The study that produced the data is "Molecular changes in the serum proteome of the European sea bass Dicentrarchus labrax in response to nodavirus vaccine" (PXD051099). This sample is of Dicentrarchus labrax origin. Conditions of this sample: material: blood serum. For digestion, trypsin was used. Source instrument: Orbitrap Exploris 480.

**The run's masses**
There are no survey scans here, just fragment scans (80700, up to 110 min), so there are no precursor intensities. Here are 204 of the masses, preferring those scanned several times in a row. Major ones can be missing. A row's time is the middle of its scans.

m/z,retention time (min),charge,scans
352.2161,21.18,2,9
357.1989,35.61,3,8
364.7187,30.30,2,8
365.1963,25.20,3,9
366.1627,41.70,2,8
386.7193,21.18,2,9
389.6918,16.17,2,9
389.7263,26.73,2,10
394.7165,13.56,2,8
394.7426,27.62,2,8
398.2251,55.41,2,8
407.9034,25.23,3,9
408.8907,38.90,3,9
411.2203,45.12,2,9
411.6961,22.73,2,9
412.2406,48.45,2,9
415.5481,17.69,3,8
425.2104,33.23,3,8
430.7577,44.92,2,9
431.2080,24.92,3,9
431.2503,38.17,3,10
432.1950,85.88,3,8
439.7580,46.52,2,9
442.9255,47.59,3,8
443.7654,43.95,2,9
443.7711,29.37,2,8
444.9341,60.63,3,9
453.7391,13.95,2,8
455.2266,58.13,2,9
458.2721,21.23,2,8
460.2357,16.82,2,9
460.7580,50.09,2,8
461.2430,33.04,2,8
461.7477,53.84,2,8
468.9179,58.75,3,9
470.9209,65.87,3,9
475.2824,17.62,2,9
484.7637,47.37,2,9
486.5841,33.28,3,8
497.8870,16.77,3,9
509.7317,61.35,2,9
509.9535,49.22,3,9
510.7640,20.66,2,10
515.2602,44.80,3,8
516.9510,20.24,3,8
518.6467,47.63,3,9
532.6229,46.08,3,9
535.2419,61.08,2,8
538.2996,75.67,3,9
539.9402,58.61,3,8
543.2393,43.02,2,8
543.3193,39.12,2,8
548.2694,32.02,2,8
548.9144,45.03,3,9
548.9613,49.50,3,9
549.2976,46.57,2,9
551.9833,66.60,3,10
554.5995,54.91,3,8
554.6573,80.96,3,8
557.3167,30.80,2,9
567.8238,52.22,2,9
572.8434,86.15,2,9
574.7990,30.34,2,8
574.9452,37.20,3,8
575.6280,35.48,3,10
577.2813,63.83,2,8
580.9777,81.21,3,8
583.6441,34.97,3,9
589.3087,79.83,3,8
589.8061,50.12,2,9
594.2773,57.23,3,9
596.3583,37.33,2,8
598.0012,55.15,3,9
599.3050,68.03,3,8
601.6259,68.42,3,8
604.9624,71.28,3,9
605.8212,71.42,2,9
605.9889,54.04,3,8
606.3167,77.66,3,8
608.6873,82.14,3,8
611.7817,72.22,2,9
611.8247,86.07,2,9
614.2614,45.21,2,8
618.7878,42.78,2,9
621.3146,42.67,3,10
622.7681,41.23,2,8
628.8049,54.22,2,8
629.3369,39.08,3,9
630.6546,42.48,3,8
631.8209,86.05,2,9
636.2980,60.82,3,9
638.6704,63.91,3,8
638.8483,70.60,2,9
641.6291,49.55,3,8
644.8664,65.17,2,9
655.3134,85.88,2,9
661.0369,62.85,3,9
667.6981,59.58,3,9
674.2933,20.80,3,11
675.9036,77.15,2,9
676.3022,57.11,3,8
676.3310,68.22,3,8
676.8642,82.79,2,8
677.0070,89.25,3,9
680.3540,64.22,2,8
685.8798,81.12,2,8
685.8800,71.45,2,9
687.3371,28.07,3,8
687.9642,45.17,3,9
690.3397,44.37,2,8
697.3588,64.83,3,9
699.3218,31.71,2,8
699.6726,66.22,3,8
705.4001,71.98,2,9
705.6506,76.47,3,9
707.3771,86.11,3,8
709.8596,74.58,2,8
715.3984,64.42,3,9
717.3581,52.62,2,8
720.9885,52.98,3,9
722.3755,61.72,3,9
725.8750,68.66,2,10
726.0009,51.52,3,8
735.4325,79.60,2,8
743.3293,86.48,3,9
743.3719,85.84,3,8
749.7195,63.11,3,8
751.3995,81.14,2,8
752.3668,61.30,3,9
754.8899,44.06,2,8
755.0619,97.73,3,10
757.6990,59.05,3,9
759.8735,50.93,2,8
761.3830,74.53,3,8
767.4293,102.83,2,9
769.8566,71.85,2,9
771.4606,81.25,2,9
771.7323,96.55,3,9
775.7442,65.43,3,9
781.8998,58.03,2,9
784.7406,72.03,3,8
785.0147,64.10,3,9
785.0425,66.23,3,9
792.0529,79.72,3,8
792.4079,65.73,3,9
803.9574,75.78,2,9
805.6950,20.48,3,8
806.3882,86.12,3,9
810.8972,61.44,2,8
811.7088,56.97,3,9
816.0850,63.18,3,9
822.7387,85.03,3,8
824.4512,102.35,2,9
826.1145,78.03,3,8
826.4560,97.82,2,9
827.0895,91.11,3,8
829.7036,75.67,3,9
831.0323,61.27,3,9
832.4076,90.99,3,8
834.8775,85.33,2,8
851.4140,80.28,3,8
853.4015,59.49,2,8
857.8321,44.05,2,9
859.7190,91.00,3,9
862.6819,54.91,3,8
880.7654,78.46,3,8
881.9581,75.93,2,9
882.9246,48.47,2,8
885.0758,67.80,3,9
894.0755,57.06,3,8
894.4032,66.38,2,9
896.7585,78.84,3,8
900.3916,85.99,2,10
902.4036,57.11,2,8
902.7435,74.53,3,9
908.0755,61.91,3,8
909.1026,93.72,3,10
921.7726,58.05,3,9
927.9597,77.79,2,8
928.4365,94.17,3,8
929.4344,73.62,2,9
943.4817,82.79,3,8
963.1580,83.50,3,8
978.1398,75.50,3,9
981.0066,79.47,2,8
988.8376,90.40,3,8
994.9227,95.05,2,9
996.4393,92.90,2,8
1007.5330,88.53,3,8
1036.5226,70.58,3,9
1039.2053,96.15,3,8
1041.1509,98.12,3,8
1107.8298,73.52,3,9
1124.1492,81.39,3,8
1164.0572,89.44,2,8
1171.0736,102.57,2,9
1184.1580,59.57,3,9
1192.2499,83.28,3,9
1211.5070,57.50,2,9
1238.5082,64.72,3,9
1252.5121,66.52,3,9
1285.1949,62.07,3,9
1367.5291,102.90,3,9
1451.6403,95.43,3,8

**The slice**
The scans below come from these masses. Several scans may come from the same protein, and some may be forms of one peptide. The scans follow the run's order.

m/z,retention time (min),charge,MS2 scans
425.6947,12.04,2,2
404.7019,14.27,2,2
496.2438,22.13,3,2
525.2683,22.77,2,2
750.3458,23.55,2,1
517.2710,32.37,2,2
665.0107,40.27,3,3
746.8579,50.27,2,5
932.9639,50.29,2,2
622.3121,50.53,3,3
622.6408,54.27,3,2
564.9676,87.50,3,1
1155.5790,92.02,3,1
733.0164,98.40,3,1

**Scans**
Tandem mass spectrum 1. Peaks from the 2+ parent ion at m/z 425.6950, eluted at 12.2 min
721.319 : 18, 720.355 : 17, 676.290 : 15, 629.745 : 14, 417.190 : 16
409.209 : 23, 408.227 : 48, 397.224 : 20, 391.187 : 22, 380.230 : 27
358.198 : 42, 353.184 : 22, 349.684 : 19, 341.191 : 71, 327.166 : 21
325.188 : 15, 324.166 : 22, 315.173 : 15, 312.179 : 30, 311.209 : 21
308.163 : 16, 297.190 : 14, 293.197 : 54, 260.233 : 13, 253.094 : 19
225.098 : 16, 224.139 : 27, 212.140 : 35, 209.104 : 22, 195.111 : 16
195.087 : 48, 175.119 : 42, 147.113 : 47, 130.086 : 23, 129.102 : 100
Annotation: none made
Rank 1: not identified

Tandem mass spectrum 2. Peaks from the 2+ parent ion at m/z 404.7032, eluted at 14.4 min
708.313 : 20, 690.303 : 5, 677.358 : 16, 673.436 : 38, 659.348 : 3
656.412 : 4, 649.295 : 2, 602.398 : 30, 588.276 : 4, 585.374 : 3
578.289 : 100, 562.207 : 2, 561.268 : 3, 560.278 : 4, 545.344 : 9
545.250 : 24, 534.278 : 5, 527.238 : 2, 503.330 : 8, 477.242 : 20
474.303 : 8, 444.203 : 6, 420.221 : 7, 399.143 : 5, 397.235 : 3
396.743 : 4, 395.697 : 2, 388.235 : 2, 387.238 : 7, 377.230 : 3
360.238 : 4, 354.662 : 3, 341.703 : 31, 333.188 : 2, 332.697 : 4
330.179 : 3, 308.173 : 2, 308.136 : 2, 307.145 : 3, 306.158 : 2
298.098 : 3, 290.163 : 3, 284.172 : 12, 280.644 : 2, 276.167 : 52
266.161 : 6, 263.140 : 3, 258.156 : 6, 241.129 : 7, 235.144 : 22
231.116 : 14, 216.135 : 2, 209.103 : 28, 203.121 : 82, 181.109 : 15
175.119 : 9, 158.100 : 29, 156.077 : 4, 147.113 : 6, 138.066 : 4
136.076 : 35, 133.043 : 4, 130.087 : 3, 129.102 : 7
Annotation: 175.12 [y1 +R], 333.19 [y3 +SA], 420.22 [y4 +S], 477.24 [y5 +G], 578.29 [y6 +T], 677.36 [y7 +V], 231.12 [b2 +MV], 560.28 [y6-H2O], 561.27 [y6-NH3], 280.64 [y6-H2O 2+], 659.35 [y7-H2O], 330.18 [y7-H2O 2+], 203.12 [a2], 395.70 [parent-H2O 2+]
Rank 1: MVTGSSAR, high, 99%

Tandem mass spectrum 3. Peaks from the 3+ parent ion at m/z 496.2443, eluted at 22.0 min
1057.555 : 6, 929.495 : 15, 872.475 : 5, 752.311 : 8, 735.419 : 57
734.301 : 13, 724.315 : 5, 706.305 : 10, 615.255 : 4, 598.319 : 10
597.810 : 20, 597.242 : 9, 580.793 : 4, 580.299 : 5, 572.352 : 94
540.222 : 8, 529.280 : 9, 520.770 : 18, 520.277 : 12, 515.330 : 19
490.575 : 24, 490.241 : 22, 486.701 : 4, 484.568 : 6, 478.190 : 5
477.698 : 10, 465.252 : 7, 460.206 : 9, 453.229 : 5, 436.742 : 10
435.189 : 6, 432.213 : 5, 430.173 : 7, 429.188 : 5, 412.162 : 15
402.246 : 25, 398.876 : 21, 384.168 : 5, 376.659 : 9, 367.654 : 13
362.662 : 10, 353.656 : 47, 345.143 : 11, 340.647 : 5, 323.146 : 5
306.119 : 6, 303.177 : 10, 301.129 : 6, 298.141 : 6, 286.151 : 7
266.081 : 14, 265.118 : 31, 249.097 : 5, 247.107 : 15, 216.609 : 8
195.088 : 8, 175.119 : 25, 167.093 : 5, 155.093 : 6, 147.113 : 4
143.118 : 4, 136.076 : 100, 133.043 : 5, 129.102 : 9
Annotation: 175.12 [y1 +R], 303.18 [y2 +Q], 402.25 [y3 +V], 515.33 [y4 +L], 572.35 [y5 +G], 735.42 [y6 +Y], 872.48 [y7 +H], 436.74 [y7 2+], 929.50 [y8 +G], 465.25 [y8 2+], 1057.56 [y9 +Q], 529.28 [y9 2+], 597.81 [y10 2+ +H], 398.88 [y10 3+], 453.23 [y11 3+ +Y], 430.17 [b3 +EYH], 615.26 [b5 +QG], 752.31 [b6 +H], 376.66 [b6 2+], 486.70 [b8 2+ +YG], 286.15 [y2-NH3], 520.77 [y9-NH3 2+], 412.16 [b3-H2O], 540.22 [b4-H2O], 597.24 [b5-H2O], 734.30 [b6-H2O], 367.65 [b6-H2O 2+], 477.70 [b8-H2O 2+], 478.19 [b8-NH3 2+], 265.12 [a2], 724.32 [a6], 490.24 [parent-H2O 3+], 167.09 [int. GH-CO], 195.09 [int. GH], 301.13 [int. YH], 323.15 [int. HQG], 429.19 [int. YHQ], 460.21 [int. HQGH], 136.08 [immonium Y], 490.58 [parent-H2O 3+ isotope]
Rank 1: EYHQGHYGLVQR, high, 99%

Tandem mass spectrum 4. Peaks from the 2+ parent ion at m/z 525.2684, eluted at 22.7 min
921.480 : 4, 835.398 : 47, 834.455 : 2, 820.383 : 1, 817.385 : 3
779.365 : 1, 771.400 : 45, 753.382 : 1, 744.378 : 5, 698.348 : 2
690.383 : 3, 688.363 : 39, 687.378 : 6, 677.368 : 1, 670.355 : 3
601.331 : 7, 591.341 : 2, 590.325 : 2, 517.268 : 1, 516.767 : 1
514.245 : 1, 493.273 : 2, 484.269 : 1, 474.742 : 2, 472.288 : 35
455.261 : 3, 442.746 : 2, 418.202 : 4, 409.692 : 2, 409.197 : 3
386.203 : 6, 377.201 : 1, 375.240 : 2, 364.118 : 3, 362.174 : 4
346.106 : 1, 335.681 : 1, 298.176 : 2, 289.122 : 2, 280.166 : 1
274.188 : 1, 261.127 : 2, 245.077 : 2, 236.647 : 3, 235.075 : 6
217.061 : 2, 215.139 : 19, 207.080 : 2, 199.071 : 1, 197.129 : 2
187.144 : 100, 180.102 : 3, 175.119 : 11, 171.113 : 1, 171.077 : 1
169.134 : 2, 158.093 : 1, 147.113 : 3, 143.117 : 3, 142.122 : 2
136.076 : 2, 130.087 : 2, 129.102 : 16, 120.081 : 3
Annotation: 175.12 [y1 +R], 274.19 [y2 +V], 472.29 [y4 +PT], 236.65 [y4 2+], 601.33 [y5 +E], 688.36 [y6 +S], 835.40 [y7 +M(ox)], 418.20 [y7 2+], 474.74 [y8 2+ +I], 215.14 [b2 +TI], 362.17 [b3 +M(ox)], 158.09 [y1-NH3], 455.26 [y4-NH3], 670.36 [y6-H2O], 335.68 [y6-H2O 2+], 771.40 [y7-CH4SO], 817.39 [y7-H2O], 386.20 [y7-CH4SO 2+], 409.20 [y7-H2O 2+], 409.69 [y7-NH3 2+], 442.75 [y8-CH4SO 2+], 197.13 [b2-H2O], 298.18 [b3-CH4SO], 187.14 [a2], 207.08 [int. M(ox)S-CO], 235.08 [int. M(ox)S], 261.13 [int. IM(ox)], 346.11 [int. M(ox)SE-H2O], 364.12 [int. M(ox)SE]
Rank 1: TIM(ox)SEPTVR, high, 99%

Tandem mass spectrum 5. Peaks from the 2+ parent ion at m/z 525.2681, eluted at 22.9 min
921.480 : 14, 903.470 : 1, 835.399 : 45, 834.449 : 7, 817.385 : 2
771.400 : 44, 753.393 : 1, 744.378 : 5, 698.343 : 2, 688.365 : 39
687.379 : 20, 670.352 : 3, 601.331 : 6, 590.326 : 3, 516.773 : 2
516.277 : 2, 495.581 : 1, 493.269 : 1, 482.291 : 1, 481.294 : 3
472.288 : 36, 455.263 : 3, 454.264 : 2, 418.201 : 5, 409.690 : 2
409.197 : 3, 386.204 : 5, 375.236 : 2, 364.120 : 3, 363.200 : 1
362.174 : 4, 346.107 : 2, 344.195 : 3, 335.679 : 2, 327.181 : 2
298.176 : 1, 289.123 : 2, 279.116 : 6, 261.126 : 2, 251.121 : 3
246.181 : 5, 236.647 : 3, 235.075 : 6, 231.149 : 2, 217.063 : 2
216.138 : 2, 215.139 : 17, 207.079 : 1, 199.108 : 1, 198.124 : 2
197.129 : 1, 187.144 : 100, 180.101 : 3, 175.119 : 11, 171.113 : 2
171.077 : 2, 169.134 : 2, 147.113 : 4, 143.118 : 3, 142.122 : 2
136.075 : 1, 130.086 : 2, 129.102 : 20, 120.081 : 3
Same precursor as scan 4 and at about the same time. Shared peaks include scan 4's b3, y1, y4, y4 2+, y5, y6, y7 and y7 2+.
Annotation: 175.12 [y1 +R], 375.24 [y3 +TV], 472.29 [y4 +P], 236.65 [y4 2+], 601.33 [y5 +E], 688.37 [y6 +S], 835.40 [y7 +M(ox)], 418.20 [y7 2+], 215.14 [b2 +TI], 362.17 [b3 +M(ox)], 455.26 [y4-NH3], 670.35 [y6-H2O], 335.68 [y6-H2O 2+], 771.40 [y7-CH4SO], 817.39 [y7-H2O], 386.20 [y7-CH4SO 2+], 409.20 [y7-H2O 2+], 409.69 [y7-NH3 2+], 197.13 [b2-H2O], 298.18 [b3-CH4SO], 187.14 [a2], 493.27 [parent-CH4SO 2+], 171.11 [int. PT-CO], 199.11 [int. PT], 207.08 [int. M(ox)S-CO], 217.06 [int. M(ox)S-H2O], 235.08 [int. M(ox)S], 261.13 [int. IM(ox)], 346.11 [int. M(ox)SE-H2O], 364.12 [int. M(ox)SE]
Rank 1: TIM(ox)SEPTVR, high, 99%

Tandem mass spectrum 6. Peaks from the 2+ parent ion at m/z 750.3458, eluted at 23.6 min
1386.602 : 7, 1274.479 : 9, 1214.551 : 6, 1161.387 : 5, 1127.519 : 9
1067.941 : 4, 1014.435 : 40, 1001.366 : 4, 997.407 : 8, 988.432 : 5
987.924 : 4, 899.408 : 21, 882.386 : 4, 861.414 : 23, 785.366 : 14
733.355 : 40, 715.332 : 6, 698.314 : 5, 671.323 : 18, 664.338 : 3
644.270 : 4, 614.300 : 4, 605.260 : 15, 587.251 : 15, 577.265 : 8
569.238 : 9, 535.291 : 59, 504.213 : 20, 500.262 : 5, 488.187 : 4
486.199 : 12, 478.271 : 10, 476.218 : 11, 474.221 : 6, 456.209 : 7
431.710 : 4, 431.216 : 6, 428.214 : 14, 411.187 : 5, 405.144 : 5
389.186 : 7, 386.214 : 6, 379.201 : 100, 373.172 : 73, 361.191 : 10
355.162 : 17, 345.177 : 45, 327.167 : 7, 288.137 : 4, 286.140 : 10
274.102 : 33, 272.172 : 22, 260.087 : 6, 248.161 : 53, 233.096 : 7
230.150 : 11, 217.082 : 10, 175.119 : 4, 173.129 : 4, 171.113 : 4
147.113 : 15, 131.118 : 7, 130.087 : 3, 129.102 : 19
Annotation: 175.12 [y1 +R], 272.17 [y2 +P], 386.21 [y3 +N], 500.26 [y4 +N], 614.30 [y5 +N], 671.32 [y6 +G], 785.37 [y7 +N], 899.41 [y8 +N], 1014.44 [y9 +D], 1127.52 [y10 +L], 1214.55 [y11 +S], 1386.60 [y13 +GD], 171.11 [b2 +IG], 286.14 [b3 +D], 373.17 [b4 +S], 715.33 [b7 +LDN], 882.39 [y8-NH3], 997.41 [y9-NH3], 355.16 [b4-H2O], 345.18 [a4], 260.09 [int. GDS]
Rank 1: IGDSLDNNGNNNPR, medium, 75%; or none of these, very low, 25%

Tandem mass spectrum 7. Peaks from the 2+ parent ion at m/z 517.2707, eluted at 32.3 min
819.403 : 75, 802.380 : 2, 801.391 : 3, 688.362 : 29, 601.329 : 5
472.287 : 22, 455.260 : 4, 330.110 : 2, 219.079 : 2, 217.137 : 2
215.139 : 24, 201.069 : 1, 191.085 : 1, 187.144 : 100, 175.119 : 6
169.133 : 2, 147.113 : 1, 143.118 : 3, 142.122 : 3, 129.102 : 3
Against scan 5, this peptide measures about 15.99 Da lighter. Shared peaks include scan 5's b2, y1, y4, y5 and y6. Moved by the same mass: scan 5's y7 to 819.40.
Annotation: 175.12 [y1 +R], 472.29 [y4 +PTV], 601.33 [y5 +E], 688.36 [y6 +S], 819.40 [y7 +M], 215.14 [b2 +TI], 455.26 [y4-NH3], 801.39 [y7-H2O], 802.38 [y7-NH3], 187.14 [a2], 191.09 [int. MS-CO], 201.07 [int. MS-H2O], 219.08 [int. MS]
Rank 1: TIMSEPTVR, high, 99%

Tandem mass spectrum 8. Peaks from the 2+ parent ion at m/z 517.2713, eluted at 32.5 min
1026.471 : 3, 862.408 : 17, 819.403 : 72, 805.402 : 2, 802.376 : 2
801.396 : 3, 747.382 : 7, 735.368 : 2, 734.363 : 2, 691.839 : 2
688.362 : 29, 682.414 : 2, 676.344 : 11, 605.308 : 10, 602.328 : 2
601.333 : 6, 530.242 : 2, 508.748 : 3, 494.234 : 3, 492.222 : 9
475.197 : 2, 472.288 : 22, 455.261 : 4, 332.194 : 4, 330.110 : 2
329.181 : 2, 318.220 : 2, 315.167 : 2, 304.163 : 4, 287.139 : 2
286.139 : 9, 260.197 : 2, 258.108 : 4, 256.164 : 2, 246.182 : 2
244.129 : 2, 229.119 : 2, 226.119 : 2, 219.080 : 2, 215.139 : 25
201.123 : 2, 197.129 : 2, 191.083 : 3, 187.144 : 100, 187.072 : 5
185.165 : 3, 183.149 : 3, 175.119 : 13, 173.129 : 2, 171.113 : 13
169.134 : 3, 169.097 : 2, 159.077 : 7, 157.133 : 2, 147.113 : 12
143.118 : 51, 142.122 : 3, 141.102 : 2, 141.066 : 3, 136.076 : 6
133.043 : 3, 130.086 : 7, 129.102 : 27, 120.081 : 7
The same precursor as scan 7 and at about the same time. Shared peaks include scan 7's b2, y1, y4, y5, y6 and y7.
Annotation: 175.12 [y1 +R], 472.29 [y4 +PTV], 601.33 [y5 +E], 688.36 [y6 +S], 819.40 [y7 +M], 215.14 [b2 +TI], 455.26 [y4-NH3], 801.40 [y7-H2O], 802.38 [y7-NH3], 197.13 [b2-H2O], 187.14 [a2], 173.13 [int. TV-CO], 191.08 [int. MS-CO], 201.12 [int. TV], 219.08 [int. MS]
Rank 1: TIMSEPTVR, high, 99%

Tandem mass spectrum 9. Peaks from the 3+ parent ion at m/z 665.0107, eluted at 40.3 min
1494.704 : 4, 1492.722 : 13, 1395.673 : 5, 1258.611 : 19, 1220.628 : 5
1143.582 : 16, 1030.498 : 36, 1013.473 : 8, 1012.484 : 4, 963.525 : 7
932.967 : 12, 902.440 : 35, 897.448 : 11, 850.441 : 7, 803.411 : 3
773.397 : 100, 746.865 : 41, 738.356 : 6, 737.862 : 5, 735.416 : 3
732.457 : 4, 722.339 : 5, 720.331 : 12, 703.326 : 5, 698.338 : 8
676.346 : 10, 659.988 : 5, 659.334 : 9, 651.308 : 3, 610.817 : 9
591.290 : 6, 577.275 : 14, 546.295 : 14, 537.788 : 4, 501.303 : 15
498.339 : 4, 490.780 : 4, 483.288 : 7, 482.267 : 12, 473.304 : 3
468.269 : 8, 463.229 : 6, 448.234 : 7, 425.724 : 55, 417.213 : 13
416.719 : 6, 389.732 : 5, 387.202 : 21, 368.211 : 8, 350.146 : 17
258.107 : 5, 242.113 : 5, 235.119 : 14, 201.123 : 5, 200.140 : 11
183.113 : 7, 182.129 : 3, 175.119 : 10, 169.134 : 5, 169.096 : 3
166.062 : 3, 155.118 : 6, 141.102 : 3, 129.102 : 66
Annotation: 175.12 [y1 +R], 448.23 [y3 +C(cam)L], 577.28 [y4 +E], 676.35 [y5 +V], 773.40 [y6 +P], 387.20 [y6 2+], 902.44 [y7 +E], 1030.50 [y8 +Q], 1143.58 [y9 +I], 1258.61 [y10 +D], 1395.67 [y11 +H], 698.34 [y11 2+], 1492.72 [y12 +P], 746.87 [y12 2+], 803.41 [y13 2+ +I], 897.45 [y15 2+ +TS], 932.97 [y16 2+ +A], 200.14 [b2 +KA], 501.30 [b5 +TSI], 735.42 [b7 +PH], 368.21 [b7 2+], 850.44 [b8 +D], 425.72 [b8 2+], 963.53 [b9 +I], 482.27 [b9 2+], 546.30 [b10 2+ +Q], 1220.63 [b11 +E], 610.82 [b11 2+], 1012.48 [y8-H2O], 1013.47 [y8-NH3], 737.86 [y12-H2O 2+], 738.36 [y12-NH3 2+], 182.13 [b2-H2O], 183.11 [b2-NH3], 483.29 [b5-H2O], 416.72 [b8-H2O 2+], 417.21 [b8-NH3 2+], 537.79 [b10-NH3 2+], 201.12 [int. SI], 235.12 [int. PH], 258.11 [int. QE], 350.15 [int. PHD], 463.23 [int. IPHD], 591.29 [int. PHDIQ], 720.33 [int. PHDIQE]
Rank 1: KATSIPHDIQEPVEC(cam)LR, high, 99%

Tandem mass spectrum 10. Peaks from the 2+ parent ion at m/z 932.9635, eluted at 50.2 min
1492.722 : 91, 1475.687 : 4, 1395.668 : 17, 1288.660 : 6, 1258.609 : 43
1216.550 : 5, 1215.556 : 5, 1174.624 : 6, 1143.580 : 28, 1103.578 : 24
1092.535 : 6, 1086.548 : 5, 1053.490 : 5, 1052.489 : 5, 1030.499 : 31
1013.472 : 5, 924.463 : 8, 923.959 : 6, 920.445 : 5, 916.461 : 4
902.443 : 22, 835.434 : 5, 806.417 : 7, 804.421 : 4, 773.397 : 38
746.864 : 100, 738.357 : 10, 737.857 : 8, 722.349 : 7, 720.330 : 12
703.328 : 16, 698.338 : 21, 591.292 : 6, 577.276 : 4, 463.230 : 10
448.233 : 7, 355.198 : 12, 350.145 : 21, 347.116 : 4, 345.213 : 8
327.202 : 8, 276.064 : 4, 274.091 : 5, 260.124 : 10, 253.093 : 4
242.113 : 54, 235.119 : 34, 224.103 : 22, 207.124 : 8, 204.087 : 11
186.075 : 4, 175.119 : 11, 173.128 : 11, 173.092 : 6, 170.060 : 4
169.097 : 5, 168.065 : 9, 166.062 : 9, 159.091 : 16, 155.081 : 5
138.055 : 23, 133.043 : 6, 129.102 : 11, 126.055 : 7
Against scan 9, the neutral mass is about 128.10 Da lighter. Shared peaks include that scan's y7, y8, y9, y10, y11, y11 2+, y12 and y12 2+. Moved by the same mass: that scan's b8 to 722.35 (b7 here), b9 to 835.43 (b8 here), b11 to 1092.54 (b10 here).
Annotation: 175.12 [y1 +R], 448.23 [y3 +C(cam)L], 577.28 [y4 +E], 773.40 [y6 +PV], 902.44 [y7 +E], 1030.50 [y8 +Q], 1143.58 [y9 +I], 1258.61 [y10 +D], 1395.67 [y11 +H], 698.34 [y11 2+], 1492.72 [y12 +P], 746.86 [y12 2+], 173.09 [b2 +AT], 260.12 [b3 +S], 722.35 [b7], 835.43 [b8 +I], 1092.54 [b10 +QE], 1288.66 [b12 +PV], 1013.47 [y8-NH3], 1475.69 [y12-NH3], 737.86 [y12-H2O 2+], 738.36 [y12-NH3 2+], 155.08 [b2-H2O], 242.11 [b3-H2O], 355.20 [b4-H2O], 923.96 [parent-H2O 2+], 207.12 [int. PH-CO], 235.12 [int. PH], 253.09 [int. HD], 350.15 [int. PHD], 463.23 [int. IPHD], 591.29 [int. PHDIQ], 720.33 [int. PHDIQE], 133.04 [immonium C(cam)], 924.46 [parent-H2O 2+ isotope]
Rank 1: ATSIPHDIQEPVEC(cam)LR, high, 99%

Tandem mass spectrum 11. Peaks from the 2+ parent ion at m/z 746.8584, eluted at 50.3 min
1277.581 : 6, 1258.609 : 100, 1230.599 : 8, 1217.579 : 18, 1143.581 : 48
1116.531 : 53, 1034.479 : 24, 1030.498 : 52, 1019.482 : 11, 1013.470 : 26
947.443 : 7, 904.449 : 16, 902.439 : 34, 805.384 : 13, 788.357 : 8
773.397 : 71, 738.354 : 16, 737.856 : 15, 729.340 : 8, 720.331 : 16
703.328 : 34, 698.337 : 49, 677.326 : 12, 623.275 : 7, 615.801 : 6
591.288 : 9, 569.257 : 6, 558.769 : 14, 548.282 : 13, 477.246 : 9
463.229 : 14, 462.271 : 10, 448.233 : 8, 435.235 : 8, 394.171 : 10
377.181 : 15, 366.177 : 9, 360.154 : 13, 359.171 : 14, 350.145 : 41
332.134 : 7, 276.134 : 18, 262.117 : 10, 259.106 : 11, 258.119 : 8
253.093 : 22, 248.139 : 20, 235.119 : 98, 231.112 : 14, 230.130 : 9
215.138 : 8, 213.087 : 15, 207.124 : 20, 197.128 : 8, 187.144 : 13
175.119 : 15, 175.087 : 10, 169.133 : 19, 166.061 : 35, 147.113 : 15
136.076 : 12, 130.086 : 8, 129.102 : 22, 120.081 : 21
Against scan 10, this peptide measures about 372.21 Da lighter. Shared peaks include that scan's y1, y3, y6, y7, y8, y9, y10 and y11 2+. Shifted by that mass: that scan's b7 to 350.15 (b3 here), b8 to 463.23 (b4 here), b10 to 720.33 (b6 here).
Annotation: 175.12 [y1 +R], 448.23 [y3 +C(cam)L], 773.40 [y6 +PVE], 902.44 [y7 +E], 1030.50 [y8 +Q], 1143.58 [y9 +I], 1258.61 [y10 +D], 698.34 [y11 2+ +H], 235.12 [b2 +PH], 350.15 [b3 +D], 463.23 [b4 +I], 591.29 [b5 +Q], 720.33 [b6 +E], 1013.47 [y8-NH3], 332.13 [b3-H2O], 207.12 [a2], 435.24 [a4], 737.86 [parent-H2O 2+], 738.35 [parent-NH3 2+], 169.13 [int. PV-CO], 197.13 [int. PV], 253.09 [int. HD], 366.18 [int. HDI]
Rank 1: PHDIQEPVEC(cam)LR, fairly high, 90%

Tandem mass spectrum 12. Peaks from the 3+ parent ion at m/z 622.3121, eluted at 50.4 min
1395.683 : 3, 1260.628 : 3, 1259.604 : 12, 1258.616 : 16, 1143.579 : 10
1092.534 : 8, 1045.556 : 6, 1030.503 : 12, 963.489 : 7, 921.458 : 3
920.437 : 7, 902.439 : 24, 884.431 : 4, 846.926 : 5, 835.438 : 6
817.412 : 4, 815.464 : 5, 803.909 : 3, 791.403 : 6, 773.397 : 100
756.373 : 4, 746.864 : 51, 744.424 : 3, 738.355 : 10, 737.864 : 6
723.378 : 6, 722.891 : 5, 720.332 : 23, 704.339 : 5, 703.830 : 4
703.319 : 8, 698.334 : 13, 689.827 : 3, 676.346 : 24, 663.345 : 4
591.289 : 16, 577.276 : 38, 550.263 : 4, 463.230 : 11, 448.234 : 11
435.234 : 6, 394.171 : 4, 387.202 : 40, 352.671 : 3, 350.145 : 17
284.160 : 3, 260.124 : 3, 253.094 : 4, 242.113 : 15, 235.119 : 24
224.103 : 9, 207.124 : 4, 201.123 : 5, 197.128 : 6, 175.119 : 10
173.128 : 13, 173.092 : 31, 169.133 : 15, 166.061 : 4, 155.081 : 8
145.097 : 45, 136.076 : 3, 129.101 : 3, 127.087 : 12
Same neutral mass as scan 10, in a different charge state and at about the same time. Recurring here: scan 10's y4, y6, y7, y8, y9, y10, y11 2+ and y12 2+.
Annotation: 175.12 [y1 +R], 448.23 [y3 +C(cam)L], 577.28 [y4 +E], 676.35 [y5 +V], 773.40 [y6 +P], 387.20 [y6 2+], 902.44 [y7 +E], 1030.50 [y8 +Q], 1143.58 [y9 +I], 1258.62 [y10 +D], 698.33 [y11 2+ +H], 746.86 [y12 2+ +P], 846.93 [y14 2+ +SI], 173.09 [b2 +AT], 260.12 [b3 +S], 835.44 [b8], 963.49 [b9 +Q], 1092.53 [b10 +E], 756.37 [y6-NH3], 884.43 [y7-H2O], 689.83 [y11-NH3 2+], 737.86 [y12-H2O 2+], 738.36 [y12-NH3 2+], 155.08 [b2-H2O], 242.11 [b3-H2O], 704.34 [b7-H2O], 352.67 [b7-H2O 2+], 817.41 [b8-H2O], 145.10 [a2], 169.13 [int. PV-CO], 173.13 [int. SI-CO], 197.13 [int. PV], 201.12 [int. SI], 207.12 [int. PH-CO], 235.12 [int. PH], 253.09 [int. HD], 350.15 [int. PHD], 435.23 [int. SIPH], 463.23 [int. IPHD], 591.29 [int. PHDIQ], 720.33 [int. PHDIQE]
Rank 1: ATSIPHDIQEPVEC(cam)LR, high, 99%

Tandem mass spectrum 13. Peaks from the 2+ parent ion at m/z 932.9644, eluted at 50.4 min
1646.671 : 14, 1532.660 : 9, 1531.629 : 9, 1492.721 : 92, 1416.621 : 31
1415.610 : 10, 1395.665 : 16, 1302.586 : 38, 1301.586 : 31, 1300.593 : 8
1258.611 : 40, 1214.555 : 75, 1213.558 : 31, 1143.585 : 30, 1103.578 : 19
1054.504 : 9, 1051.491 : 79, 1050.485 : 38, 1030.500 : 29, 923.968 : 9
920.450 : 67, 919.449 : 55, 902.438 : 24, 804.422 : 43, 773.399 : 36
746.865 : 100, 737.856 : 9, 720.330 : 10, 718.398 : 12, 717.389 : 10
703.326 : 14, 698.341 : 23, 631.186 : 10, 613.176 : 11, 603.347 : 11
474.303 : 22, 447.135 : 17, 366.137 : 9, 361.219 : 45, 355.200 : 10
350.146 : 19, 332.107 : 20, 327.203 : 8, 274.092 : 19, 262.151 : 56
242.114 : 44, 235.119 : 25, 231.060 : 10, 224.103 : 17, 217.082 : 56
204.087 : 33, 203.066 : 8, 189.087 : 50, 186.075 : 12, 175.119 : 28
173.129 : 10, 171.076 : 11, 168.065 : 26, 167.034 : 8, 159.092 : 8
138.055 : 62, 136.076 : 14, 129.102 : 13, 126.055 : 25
The same neutral mass as scan 12, at another charge and at about the same time. Shared peaks include that scan's y1, y6, y7, y8, y9, y10, y11 2+ and y12 2+.
Annotation: 175.12 [y1 +R], 773.40 [y6], 902.44 [y7 +E], 1030.50 [y8 +Q], 1143.59 [y9 +I], 1258.61 [y10 +D], 1395.67 [y11 +H], 698.34 [y11 2+], 1492.72 [y12 +P], 746.87 [y12 2+], 737.86 [y12-H2O 2+], 242.11 [b3-H2O], 355.20 [b4-H2O], 923.97 [parent-H2O 2+], 350.15 [int. PHD], 720.33 [int. PHDIQE]
Rank 1: ATSIPHDIQEPVEC(cam)LR, high, 99%

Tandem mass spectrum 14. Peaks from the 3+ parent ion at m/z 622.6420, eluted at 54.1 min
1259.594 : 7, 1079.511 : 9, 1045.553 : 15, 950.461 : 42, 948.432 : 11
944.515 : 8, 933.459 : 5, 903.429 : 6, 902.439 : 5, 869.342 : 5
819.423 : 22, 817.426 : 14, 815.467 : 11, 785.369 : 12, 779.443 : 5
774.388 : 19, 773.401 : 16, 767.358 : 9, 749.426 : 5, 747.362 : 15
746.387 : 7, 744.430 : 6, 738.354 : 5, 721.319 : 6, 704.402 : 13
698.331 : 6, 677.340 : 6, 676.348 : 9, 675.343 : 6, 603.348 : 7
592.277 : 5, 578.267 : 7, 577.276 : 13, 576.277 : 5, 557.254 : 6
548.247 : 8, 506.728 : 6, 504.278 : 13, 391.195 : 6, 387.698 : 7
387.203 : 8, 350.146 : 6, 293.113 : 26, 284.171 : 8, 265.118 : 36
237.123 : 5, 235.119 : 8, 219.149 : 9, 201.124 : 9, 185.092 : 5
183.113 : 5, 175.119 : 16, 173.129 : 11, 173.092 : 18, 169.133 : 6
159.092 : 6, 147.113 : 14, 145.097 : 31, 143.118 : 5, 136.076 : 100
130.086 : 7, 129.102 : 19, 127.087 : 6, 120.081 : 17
Relative to scan 12, the neutral mass is about 0.99 Da heavier. The peaks in common include scan 12's b2, y1, y4, y5, y6, y6 2+ and y7. Shifted by that mass, divided by the ion's charge: scan 12's y10 to 1259.59, y12 2+ to 747.36.
Annotation: 175.12 [y1 +R], 577.28 [y4 +EC(cam)L], 676.35 [y5 +V], 773.40 [y6 +P], 387.20 [y6 2+], 902.44 [y7 +E], 1259.59 [y10 +DIQ(deam)], 747.36 [y12 2+ +PH], 173.09 [b2 +AT], 738.35 [y12-H2O 2+], 817.43 [b8-H2O], 145.10 [a2], 933.46 [parent 2+], 350.15 [int. PHD], 592.28 [int. PHDIQ(deam)], 721.32 [int. PHDIQ(deam)E]
Rank 1: ATSIPHDIQ(deam)EPVEC(cam)LR, fairly high, 95%

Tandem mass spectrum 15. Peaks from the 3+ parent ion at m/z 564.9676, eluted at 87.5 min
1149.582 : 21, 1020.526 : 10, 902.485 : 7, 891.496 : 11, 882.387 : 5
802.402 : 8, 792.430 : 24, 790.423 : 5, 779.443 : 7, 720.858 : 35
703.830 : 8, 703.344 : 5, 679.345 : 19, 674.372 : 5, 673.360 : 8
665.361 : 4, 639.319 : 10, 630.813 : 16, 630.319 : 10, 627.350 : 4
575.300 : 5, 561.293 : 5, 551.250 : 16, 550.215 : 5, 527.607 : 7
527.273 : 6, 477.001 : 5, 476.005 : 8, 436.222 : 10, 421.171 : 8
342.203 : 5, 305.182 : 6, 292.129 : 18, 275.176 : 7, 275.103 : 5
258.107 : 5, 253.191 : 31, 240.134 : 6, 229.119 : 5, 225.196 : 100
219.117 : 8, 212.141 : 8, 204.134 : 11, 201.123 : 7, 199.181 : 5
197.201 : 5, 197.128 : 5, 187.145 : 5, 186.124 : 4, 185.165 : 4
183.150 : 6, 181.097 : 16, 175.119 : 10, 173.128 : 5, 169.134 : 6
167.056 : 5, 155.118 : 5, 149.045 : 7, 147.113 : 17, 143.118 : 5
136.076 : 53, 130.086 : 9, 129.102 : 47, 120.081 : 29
Annotation: 147.11 [y1 +K], 204.13 [y2 +G], 275.18 [y3 +A], 891.50 [y9], 802.40 [b7], 129.10 [y1-H2O], 130.09 [y1-NH3], 186.12 [y2-H2O]
Rank 1: KVLNESMKSTAQTAGK, very low, 15%; or VPVGDQPVDIEQQIR, very low, 15%; or none of these, medium, 70%

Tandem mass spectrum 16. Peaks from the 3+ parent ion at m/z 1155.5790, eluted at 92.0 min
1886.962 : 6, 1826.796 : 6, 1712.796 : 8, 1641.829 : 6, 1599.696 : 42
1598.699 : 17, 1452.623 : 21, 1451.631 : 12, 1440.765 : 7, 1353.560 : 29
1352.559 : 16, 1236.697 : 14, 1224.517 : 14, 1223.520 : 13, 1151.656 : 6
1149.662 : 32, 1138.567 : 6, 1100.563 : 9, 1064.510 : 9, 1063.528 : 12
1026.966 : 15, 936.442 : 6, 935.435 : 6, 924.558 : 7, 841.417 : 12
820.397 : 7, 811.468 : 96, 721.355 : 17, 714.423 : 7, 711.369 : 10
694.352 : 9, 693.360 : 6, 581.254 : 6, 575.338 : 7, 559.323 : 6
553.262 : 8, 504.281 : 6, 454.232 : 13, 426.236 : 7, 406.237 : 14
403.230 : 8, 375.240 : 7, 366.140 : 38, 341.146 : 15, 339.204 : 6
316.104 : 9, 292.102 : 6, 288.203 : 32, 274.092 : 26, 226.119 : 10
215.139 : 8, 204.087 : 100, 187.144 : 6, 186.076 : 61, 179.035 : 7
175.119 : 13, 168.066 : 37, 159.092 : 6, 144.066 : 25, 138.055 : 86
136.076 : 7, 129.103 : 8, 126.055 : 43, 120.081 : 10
Annotation: 175.12 [y1 +R], 375.24 [y3 +TV], 504.28 [y4 +E], 714.42 [y6 +PI], 811.47 [y7 +P], 406.24 [y7 2+], 924.56 [y8 +L], 1149.66 [y10 +PQ], 575.34 [y10 2+], 1236.70 [y11 +S], 1440.77 [y13 +GF], 1641.83 [y16 +GGS], 215.14 [b2 +TI], 841.42 [b8-H2O], 187.14 [a2], 339.20 [int. PQL], 426.24 [int. SPQL], 120.08 [immonium F]
Rank 1: TIMSEPTVRM(ox)VTGSSARGGSGFSPQLPPIETVR isolated at M+3, medium, 65%; or TIM(ox)SEPTVRMVTGSSARGGSGFSPQLPPIETVR isolated at M+3, very low, 25%

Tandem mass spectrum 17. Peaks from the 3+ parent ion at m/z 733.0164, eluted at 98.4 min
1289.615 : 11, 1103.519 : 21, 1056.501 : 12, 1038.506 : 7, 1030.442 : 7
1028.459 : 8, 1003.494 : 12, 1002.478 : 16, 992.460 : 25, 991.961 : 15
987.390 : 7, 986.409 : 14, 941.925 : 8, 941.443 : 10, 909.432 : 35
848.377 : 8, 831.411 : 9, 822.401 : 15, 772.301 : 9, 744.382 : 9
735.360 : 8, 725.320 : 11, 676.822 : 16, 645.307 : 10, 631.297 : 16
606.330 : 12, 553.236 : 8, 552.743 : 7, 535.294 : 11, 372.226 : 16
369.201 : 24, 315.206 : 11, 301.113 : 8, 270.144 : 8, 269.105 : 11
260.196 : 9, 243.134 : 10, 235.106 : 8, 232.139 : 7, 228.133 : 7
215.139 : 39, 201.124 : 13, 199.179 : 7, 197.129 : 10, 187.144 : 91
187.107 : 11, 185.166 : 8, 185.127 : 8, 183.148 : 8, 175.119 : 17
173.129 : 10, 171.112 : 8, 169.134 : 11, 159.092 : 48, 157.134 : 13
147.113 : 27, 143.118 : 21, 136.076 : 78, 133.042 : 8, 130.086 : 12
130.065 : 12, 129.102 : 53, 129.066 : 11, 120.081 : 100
Annotation: none made
Rank 1: unidentified

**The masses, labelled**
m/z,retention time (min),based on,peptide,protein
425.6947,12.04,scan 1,unknown,-
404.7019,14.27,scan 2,MVTGSSAR,Alpha-2-macroglobulin (A0A8P4KEH9)
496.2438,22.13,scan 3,EYHQGHYGLVQR,Alpha-2-macroglobulin (A0A8P4KEH9)
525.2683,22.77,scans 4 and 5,TIM(ox)SEPTVR,Alpha-2-macroglobulin (A0A8P4KEH9)
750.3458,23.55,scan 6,IGDSLDNNGNNNPR (uncertain),-
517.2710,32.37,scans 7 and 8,TIMSEPTVR,Alpha-2-macroglobulin (A0A8P4KEH9)
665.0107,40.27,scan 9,KATSIPHDIQEPVEC(cam)LR,Alpha-2-macroglobulin (A0A8P4KEH9)
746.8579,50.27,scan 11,PHDIQEPVEC(cam)LR,Alpha-2-macroglobulin (A0A8P4KEH9)
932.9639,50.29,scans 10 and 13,ATSIPHDIQEPVEC(cam)LR,Alpha-2-macroglobulin (A0A8P4KEH9)
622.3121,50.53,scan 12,ATSIPHDIQEPVEC(cam)LR,Alpha-2-macroglobulin (A0A8P4KEH9)
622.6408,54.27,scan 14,ATSIPHDIQ(deam)EPVEC(cam)LR,Alpha-2-macroglobulin (A0A8P4KEH9)
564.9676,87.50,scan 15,KVLNESMKSTAQTAGK (only a guess),-
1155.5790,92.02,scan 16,TIMSEPTVRM(ox)VTGSSARGGSGFSPQLPPIETVR isolated at M+3 (site uncertain),Alpha-2-macroglobulin (A0A8P4KEH9)
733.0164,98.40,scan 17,unknown,-

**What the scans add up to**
- Scans 2, 3, 4, 5, 7, 8, 9, 10, 11, 12, 13, 14 and 16: 7 peptides of Alpha-2-macroglobulin (LOC127362163, A0A8P4KEH9). These scans cover residues 637-653, 703-714 and 719-751 of its 1464 residues.